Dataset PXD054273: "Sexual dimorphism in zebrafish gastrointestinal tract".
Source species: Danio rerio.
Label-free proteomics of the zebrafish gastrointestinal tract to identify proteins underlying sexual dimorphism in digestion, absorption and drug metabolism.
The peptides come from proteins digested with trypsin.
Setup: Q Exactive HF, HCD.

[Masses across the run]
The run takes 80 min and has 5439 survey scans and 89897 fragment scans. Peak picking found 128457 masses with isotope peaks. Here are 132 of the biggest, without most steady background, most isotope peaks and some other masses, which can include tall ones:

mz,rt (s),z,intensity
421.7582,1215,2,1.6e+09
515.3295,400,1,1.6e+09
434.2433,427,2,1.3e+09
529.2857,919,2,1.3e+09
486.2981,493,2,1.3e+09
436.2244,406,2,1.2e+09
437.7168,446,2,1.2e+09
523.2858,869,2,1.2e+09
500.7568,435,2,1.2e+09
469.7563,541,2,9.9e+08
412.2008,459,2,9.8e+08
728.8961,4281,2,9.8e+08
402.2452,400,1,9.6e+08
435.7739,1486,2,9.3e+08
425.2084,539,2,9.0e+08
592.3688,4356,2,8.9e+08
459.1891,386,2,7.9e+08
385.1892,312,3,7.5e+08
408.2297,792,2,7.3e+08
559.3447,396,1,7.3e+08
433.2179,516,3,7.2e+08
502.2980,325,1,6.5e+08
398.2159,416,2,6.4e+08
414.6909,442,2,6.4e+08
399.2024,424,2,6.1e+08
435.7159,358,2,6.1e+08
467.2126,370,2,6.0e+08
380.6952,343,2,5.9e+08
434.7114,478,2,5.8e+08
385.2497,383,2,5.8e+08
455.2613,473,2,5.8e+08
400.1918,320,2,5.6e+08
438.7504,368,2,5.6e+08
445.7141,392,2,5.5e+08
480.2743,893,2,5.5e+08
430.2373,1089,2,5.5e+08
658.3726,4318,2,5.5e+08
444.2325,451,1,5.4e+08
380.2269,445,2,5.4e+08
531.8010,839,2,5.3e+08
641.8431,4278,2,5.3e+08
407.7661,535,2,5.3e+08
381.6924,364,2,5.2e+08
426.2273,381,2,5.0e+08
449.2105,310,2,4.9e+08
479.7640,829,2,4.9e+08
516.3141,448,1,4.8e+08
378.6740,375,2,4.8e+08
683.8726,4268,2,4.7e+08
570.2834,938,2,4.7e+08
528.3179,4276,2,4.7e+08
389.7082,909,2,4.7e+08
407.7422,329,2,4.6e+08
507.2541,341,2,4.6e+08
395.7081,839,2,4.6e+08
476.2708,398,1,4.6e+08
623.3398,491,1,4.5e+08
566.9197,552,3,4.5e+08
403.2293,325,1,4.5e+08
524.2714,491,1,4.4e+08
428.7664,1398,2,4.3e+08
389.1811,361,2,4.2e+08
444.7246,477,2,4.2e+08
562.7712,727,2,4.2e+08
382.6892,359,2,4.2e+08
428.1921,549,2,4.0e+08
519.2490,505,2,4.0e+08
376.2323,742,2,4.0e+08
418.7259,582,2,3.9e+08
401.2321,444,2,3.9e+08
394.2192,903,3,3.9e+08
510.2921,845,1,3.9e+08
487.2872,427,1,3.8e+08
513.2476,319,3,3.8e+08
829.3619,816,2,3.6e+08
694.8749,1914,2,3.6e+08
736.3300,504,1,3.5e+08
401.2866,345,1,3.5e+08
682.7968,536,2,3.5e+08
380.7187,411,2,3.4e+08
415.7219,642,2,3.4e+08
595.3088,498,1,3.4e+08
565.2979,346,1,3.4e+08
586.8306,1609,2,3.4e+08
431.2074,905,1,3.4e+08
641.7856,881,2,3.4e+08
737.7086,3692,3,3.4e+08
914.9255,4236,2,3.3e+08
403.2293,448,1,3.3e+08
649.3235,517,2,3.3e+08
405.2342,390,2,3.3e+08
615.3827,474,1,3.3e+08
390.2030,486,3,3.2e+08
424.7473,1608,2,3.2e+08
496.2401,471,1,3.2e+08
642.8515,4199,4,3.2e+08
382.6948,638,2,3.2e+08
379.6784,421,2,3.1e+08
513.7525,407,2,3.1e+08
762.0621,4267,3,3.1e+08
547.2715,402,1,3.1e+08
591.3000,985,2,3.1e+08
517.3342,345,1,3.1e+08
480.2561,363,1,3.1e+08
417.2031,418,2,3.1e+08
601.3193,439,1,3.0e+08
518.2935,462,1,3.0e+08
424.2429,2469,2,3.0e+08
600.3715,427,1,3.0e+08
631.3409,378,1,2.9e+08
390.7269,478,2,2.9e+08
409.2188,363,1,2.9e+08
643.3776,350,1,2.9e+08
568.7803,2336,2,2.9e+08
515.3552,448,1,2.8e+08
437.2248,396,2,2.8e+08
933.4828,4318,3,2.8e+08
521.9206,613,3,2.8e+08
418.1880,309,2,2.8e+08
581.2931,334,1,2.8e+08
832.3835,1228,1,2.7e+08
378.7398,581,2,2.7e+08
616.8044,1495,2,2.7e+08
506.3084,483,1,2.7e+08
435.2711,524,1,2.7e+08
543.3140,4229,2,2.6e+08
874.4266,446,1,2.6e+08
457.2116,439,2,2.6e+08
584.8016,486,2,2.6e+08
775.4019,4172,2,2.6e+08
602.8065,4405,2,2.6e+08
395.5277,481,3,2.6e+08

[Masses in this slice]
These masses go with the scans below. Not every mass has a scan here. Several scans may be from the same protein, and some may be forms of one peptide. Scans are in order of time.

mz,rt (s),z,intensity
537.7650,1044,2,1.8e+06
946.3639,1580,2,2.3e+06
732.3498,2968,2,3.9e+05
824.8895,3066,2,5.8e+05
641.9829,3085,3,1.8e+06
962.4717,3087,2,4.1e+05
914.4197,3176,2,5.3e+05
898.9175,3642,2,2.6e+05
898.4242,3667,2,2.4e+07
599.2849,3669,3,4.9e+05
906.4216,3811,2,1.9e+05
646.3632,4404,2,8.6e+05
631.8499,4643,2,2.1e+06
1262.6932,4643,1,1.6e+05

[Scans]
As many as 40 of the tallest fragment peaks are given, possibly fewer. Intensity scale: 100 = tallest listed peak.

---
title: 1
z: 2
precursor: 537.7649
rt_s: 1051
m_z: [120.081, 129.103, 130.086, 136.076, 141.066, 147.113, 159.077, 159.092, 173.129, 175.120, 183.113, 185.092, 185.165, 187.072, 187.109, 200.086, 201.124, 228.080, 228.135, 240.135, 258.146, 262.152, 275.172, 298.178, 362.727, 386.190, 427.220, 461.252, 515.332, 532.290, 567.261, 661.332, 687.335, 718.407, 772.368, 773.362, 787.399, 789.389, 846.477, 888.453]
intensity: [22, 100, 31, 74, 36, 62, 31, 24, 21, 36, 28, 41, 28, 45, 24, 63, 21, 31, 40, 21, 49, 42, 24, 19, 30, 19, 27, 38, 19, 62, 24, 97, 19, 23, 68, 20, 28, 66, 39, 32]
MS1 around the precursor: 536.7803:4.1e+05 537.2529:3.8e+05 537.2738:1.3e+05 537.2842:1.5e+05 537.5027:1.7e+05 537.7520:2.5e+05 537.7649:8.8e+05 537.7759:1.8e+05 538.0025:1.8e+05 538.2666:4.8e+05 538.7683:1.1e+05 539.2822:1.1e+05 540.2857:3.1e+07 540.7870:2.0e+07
Ions assigned:
m/z 129.103: y1-H2O
m/z 130.086: y1-NH3
m/z 147.113: y1
m/z 159.077: a2
m/z 159.092: immonium W
m/z 187.072: b2
m/z 228.135: internal-VQ
m/z 258.146: a3
m/z 275.172: y2
m/z 386.190: y6-H2O^2
m/z 461.252: y3
m/z 532.290: y4
m/z 661.332: y5
m/z 772.368: y6-NH3
m/z 789.389: y6
m/z 888.453: y7
Interpretation: ADVQEAWQK - 0.99

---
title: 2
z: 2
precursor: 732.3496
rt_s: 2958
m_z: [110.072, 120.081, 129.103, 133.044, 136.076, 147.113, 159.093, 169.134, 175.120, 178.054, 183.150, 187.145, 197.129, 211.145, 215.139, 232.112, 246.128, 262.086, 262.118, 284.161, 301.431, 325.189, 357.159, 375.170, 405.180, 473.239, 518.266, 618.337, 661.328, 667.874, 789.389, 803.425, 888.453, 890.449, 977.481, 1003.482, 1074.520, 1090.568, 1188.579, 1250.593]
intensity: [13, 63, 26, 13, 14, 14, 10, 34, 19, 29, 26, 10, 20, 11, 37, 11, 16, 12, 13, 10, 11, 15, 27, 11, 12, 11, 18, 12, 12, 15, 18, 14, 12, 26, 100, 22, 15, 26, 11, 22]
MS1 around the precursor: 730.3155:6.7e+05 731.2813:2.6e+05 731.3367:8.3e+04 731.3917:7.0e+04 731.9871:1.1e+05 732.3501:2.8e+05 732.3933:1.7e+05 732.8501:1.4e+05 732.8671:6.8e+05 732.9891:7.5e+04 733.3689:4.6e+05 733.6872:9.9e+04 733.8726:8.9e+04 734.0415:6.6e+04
Compared with scan 1, the neutral mass is about 389.17 Da heavier. Recurring here: scan 1's y1, y5, y6 and y7.
Ions assigned:
m/z 120.081: immonium F
m/z 129.103: y1-H2O
m/z 147.113: y1
m/z 159.093: immonium W
m/z 661.328: y5
m/z 789.389: y6
m/z 888.453: y7
m/z 1003.482: y8
m/z 1074.520: y9
m/z 1188.579: y10
Interpretation: AGFNADVQEAWQK - 0.99

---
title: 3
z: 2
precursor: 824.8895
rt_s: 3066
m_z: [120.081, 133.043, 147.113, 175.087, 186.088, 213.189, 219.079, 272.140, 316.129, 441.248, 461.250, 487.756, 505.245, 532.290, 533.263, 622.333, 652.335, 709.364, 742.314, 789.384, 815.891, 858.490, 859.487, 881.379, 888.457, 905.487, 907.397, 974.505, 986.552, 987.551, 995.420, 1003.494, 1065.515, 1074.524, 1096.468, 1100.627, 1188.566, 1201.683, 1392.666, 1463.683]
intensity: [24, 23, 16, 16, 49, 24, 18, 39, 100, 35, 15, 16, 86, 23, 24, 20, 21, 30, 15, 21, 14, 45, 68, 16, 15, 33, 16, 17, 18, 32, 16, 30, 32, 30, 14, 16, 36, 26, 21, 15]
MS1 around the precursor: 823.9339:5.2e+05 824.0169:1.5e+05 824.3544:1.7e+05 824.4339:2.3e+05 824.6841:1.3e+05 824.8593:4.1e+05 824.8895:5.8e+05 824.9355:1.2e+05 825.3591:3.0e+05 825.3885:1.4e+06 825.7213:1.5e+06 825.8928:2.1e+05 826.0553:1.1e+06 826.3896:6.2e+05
Against scan 2, this peptide measures about 185.08 Da heavier. The peaks in common include scan 2's y1, y6, y7, y8, y9 and y10.
Ions assigned:
m/z 120.081: immonium F
m/z 147.113: y1
m/z 186.088: b2
m/z 461.250: y3
m/z 532.290: y4
m/z 789.384: y6
m/z 815.891: precursor-H2O^2
m/z 888.457: y7
m/z 1003.494: y8
m/z 1074.524: y9
m/z 1188.566: y10
m/z 1392.666: y12
m/z 1463.683: y13
Interpretation: GQAGFNADVQEAWQK - 0.99

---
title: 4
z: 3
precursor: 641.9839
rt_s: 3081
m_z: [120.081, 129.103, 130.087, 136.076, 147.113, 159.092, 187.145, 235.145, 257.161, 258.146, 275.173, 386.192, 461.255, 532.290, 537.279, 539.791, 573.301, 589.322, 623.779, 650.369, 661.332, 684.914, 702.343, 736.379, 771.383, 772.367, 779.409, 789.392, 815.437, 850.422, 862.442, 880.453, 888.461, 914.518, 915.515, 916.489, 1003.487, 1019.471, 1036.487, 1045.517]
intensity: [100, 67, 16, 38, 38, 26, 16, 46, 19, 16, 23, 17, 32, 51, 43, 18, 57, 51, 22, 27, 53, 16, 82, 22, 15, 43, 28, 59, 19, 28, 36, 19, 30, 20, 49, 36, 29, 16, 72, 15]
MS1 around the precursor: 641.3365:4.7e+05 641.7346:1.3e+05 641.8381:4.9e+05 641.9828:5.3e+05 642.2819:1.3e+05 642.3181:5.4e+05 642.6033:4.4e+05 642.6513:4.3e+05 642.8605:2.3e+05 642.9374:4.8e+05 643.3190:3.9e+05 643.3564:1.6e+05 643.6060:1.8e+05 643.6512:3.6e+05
Against scan 3, this peptide measures about 275.17 Da heavier. Shared peaks include scan 3's y1, y6, y7 and y8. Shifted by that mass: scan 3's b2 to 461.255 (b4 here).
Ions assigned:
m/z 120.081: immonium F
m/z 129.103: y1-H2O
m/z 130.087: y1-NH3
m/z 147.113: y1
m/z 159.092: immonium W
m/z 257.161: y2-H2O
m/z 258.146: y2-NH3
m/z 275.173: y2
m/z 386.192: y6-H2O^2
m/z 461.255: b4
m/z 532.290: b5
m/z 661.332: y5
m/z 736.379: b7
m/z 771.383: y6-H2O
m/z 772.367: y6-NH3
m/z 789.392: y6
m/z 850.422: b8
m/z 888.461: y7
m/z 1003.487: y8
m/z 1019.471: b10-NH3
m/z 1036.487: b10
Interpretation: KFGQAGFNADVQEAWQK - 0.99

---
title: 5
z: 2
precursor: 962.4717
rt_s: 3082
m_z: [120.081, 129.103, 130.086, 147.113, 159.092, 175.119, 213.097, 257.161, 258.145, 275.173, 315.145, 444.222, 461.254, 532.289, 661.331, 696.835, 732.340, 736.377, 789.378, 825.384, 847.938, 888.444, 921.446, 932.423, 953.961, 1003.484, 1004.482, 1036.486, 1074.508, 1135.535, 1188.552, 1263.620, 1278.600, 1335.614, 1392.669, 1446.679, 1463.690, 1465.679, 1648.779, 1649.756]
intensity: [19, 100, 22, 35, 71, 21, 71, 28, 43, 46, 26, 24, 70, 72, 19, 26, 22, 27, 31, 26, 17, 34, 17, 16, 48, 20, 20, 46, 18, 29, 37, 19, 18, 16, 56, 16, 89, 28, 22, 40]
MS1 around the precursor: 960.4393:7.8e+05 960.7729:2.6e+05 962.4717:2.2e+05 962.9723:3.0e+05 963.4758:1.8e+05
The same neutral mass as scan 4, in a different charge state and at about the same time. The peaks in common include scan 4's b7, b10, y1, y2, y5, y6, y7 and y8.
Ions assigned:
m/z 120.081: immonium F
m/z 129.103: y1-H2O
m/z 130.086: y1-NH3
m/z 147.113: y1
m/z 159.092: immonium W
m/z 257.161: y2-H2O
m/z 258.145: y2-NH3
m/z 275.173: y2
m/z 315.145: internal-WQ
m/z 444.222: b4-NH3
m/z 461.254: b4
m/z 532.289: b5
m/z 661.331: y5
m/z 696.835: b13^2
m/z 732.340: b14^2
m/z 736.377: b7
m/z 789.378: y6
m/z 825.384: b15^2
m/z 888.444: y7
m/z 921.446: b9
m/z 953.961: precursor-NH3^2
m/z 1003.484: y8
m/z 1004.482: y8 iso1
m/z 1036.486: b10
m/z 1074.508: y9
m/z 1135.535: b11
m/z 1188.552: y10
m/z 1263.620: b12
m/z 1335.614: y11
m/z 1392.669: b13
m/z 1446.679: b14-NH3
m/z 1463.690: b14
m/z 1648.779: y15
m/z 1649.756: b15
Interpretation: KFGQAGFNADVQEAWQK - 0.99

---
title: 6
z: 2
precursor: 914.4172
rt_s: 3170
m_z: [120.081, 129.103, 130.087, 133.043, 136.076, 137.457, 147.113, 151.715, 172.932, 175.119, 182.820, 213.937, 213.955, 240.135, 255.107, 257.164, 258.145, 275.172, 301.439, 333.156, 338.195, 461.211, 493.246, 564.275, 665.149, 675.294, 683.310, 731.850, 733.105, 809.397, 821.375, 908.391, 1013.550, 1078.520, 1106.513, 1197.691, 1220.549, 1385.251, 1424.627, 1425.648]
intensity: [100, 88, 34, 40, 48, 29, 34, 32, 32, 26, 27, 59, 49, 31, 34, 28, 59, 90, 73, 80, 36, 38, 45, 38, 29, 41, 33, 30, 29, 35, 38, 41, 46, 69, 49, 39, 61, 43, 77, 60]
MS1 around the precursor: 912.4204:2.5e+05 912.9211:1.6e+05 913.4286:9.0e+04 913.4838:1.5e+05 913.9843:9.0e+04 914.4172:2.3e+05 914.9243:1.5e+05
Ions assigned:
m/z 120.081: immonium F
m/z 129.103: y1-H2O
m/z 130.087: y1-NH3
m/z 147.113: y1
m/z 258.145: y2-NH3
m/z 275.172: y2
m/z 333.156: b3
m/z 461.211: b5
m/z 493.246: y3
m/z 564.275: y4
m/z 821.375: y6
m/z 908.391: b9
m/z 1106.513: y9
m/z 1220.549: y10
m/z 1424.627: y12
Interpretation: FGQAGFNADVQEAW[+31.9898]QK - 0.90

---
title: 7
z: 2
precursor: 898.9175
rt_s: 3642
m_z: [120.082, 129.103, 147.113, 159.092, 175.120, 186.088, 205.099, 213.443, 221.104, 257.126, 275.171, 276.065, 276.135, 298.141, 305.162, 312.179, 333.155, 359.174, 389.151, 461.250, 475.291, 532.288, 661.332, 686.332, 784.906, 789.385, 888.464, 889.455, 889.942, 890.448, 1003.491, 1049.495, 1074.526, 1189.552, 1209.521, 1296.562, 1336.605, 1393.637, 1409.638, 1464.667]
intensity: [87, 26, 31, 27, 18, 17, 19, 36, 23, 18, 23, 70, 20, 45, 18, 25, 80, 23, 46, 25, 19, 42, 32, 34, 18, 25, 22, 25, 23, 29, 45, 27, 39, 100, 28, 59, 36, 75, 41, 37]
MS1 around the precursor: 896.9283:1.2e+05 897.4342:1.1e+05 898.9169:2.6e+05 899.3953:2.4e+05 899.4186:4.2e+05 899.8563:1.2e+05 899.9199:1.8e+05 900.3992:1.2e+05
Compared with scan 6, the neutral mass is about 31.00 Da lighter. Recurring here: that scan's b3, y1 and y2. Moved by the same mass: that scan's y10 to 1189.552, y12 to 1393.637.
Ions assigned:
m/z 120.082: immonium F
m/z 129.103: y1-H2O
m/z 147.113: y1
m/z 159.092: immonium W
m/z 186.088: internal-GQ
m/z 205.099: b2
m/z 257.126: internal-GQA
m/z 275.171: y2
m/z 276.135: internal-AGF
m/z 305.162: a3
m/z 333.155: b3
m/z 461.250: y3
m/z 532.288: y4
m/z 661.332: y5
m/z 789.385: y6
m/z 888.464: y7
m/z 1003.491: y8
m/z 1074.526: y9
m/z 1189.552: y10
m/z 1336.605: b13
m/z 1393.637: y12
m/z 1464.667: y13
Interpretation: FGQAGFN[+0.9840]ADVQEAWQK - 0.99

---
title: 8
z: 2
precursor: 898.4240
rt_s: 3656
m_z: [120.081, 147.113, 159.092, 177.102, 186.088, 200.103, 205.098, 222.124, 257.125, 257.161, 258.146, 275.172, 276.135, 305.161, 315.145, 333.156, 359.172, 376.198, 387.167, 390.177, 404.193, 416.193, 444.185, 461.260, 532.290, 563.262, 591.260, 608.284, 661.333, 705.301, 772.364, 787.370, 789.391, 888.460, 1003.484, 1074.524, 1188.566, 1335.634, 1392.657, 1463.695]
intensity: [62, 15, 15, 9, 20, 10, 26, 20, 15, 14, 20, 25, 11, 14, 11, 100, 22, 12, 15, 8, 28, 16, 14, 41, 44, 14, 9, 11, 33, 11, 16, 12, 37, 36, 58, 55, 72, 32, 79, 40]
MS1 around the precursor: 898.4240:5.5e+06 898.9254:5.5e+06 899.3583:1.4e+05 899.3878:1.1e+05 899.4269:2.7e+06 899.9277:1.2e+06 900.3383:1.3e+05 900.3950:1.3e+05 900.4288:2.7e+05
Relative to scan 7, the neutral mass is about 0.99 Da lighter. Recurring here: that scan's y1, y2, y4, y5, y6, y7, y8 and y9. Shifted by that mass: scan 7's y10 to 1188.566, y12 to 1392.657, y13 to 1463.695.
Ions assigned:
m/z 120.081: immonium F
m/z 147.113: y1
m/z 159.092: immonium W
m/z 177.102: a2
m/z 186.088: internal-GQ
m/z 200.103: internal-QA
m/z 205.098: b2
m/z 257.125: internal-GQA
m/z 257.161: y2-H2O
m/z 258.146: y2-NH3
m/z 275.172: y2
m/z 276.135: internal-AGF
m/z 305.161: a3
m/z 315.145: b3-H2O
m/z 333.156: b3
m/z 376.198: a4
m/z 387.167: b4-NH3
m/z 390.177: internal-AGFN
m/z 404.193: b4
m/z 444.185: b5-NH3
m/z 532.290: y4
m/z 591.260: b6-NH3
m/z 608.284: b6
m/z 661.333: y5
m/z 705.301: b7-NH3
m/z 772.364: y6-NH3
m/z 787.370: y14-H2O^2
m/z 789.391: y6
m/z 888.460: y7
m/z 1003.484: y8
m/z 1074.524: y9
m/z 1188.566: y10
m/z 1335.634: y11
m/z 1392.657: y12
m/z 1463.695: y13
Interpretation: FGQAGFNADVQEAWQK - 0.99

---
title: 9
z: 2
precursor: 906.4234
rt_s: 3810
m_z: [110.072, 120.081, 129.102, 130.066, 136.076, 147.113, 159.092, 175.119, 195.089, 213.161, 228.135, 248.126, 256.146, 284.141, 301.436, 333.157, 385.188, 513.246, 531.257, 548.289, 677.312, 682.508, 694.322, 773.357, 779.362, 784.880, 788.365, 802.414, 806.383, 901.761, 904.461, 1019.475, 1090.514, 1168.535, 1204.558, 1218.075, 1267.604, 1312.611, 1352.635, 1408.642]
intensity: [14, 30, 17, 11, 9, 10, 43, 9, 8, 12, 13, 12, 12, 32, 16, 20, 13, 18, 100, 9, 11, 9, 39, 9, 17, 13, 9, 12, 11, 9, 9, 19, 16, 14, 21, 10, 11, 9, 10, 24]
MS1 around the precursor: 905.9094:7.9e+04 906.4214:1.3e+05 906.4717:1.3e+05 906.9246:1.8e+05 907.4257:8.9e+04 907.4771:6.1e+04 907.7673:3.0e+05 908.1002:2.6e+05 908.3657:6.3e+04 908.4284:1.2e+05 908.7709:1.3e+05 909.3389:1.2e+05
Relative to scan 8, the neutral mass is about 16.00 Da heavier. Shared peaks include that scan's b3 and y1. Shifted by that mass: that scan's y4 to 548.289, y7 to 904.461, y8 to 1019.475, y9 to 1090.514, y10 to 1204.558.
Ions assigned:
m/z 120.081: immonium F
m/z 129.102: y1-H2O
m/z 147.113: y1
m/z 159.092: immonium W
m/z 228.135: internal-VQ
m/z 333.157: b3
m/z 531.257: y4-NH3
m/z 548.289: y4
m/z 677.312: y5
m/z 788.365: y6-NH3
m/z 904.461: y7
m/z 1019.475: y8
m/z 1090.514: y9
m/z 1204.558: y10
m/z 1408.642: y12
Interpretation: FGQAGFNADVQEAW[+15.9949]QK - 0.70

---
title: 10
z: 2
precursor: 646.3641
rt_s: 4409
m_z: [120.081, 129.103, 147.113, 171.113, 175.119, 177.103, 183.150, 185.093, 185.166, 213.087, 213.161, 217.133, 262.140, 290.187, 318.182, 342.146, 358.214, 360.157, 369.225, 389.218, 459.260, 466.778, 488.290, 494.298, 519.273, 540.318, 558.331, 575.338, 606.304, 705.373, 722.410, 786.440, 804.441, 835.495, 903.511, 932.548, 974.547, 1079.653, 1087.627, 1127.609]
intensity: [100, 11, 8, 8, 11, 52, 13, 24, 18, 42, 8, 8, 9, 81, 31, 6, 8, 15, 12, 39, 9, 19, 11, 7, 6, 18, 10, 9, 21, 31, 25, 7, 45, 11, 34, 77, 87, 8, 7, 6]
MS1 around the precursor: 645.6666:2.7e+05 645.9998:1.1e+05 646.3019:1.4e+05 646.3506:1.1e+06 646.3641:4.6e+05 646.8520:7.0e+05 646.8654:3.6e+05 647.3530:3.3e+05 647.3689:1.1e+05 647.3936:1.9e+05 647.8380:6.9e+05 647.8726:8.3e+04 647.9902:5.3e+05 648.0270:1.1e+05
Ions assigned:
m/z 120.081: immonium F
m/z 171.113: internal-AV
m/z 175.119: y1
m/z 177.103: a1
m/z 290.187: a2
m/z 318.182: b2
m/z 389.218: b3
m/z 488.290: b4
m/z 519.273: y4
m/z 606.304: y5
m/z 705.373: y6
m/z 804.441: y7
m/z 903.511: y8
m/z 974.547: y9
m/z 1087.627: y10
Interpretation: [+57.0215]-FLAVVVSALC[+57.0215]R - 0.85

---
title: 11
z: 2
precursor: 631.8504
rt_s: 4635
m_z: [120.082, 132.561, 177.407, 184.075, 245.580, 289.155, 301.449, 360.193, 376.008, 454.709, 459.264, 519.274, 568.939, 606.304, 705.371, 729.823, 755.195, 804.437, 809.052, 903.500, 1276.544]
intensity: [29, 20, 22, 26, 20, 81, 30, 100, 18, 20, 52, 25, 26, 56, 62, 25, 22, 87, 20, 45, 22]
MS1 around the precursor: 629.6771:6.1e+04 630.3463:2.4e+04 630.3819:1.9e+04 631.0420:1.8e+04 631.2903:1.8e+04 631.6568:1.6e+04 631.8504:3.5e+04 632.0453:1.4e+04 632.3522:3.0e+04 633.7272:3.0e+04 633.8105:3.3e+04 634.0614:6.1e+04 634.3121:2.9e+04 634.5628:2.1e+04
Against scan 10, this peptide measures about 29.03 Da lighter. Recurring here: scan 10's y4, y5, y6, y7 and y8. Moved by the same mass: scan 10's b2 to 289.155, b3 to 360.193, b4 to 459.264.
Ions assigned:
m/z 120.082: immonium F
m/z 289.155: b2
m/z 360.193: b3
m/z 459.264: b4
m/z 519.274: y4
m/z 606.304: y5
m/z 705.371: y6
m/z 804.437: y7
m/z 903.500: y8
Interpretation: [+27.9949]-FLAVVVSALC[+57.0215]R - 0.90

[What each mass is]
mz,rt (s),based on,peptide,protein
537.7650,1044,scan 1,ADVQEAWQK,ba1 (or a close relative)
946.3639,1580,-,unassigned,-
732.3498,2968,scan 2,AGFNADVQEAWQK,ba1 (or a close relative)
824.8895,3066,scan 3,GQAGFNADVQEAWQK,ba1 (or a close relative)
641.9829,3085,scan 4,KFGQAGFNADVQEAWQK,ba1 (or a close relative)
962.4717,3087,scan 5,KFGQAGFNADVQEAWQK,ba1 (or a close relative)
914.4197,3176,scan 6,FGQAGFNADVQEAW[+31.9898]QK,ba1 (or a close relative)
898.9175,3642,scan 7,FGQAGFN[+0.9840]ADVQEAWQK,ba1 (or a close relative)
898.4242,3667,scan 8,FGQAGFNADVQEAWQK,ba1 (or a close relative)
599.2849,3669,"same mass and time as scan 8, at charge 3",FGQAGFNADVQEAWQK,ba1 (or a close relative)
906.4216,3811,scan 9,FGQAGFNADVQEAW[+15.9949]QK (uncertain),"ba1 (or a close relative), if the peptide is right"
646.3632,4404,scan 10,[+57.0215]-FLAVVVSALC[+57.0215]R,ba1 (or a close relative)
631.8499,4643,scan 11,[+27.9949]-FLAVVVSALC[+57.0215]R,ba1 (or a close relative)
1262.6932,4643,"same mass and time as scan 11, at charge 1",[+27.9949]-FLAVVVSALC[+57.0215]R,ba1 (or a close relative)

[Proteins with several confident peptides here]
- Scans 1, 2, 3, 4, 5, 6, 7, 8, 10 and 11: 6 peptides of Hemoglobin subunit beta-1 (ba1, Q90486). These scans cover residues 118-145 of its 148 residues. 1 of the peptides could also come from a close relative. Scan 9 may belong here too.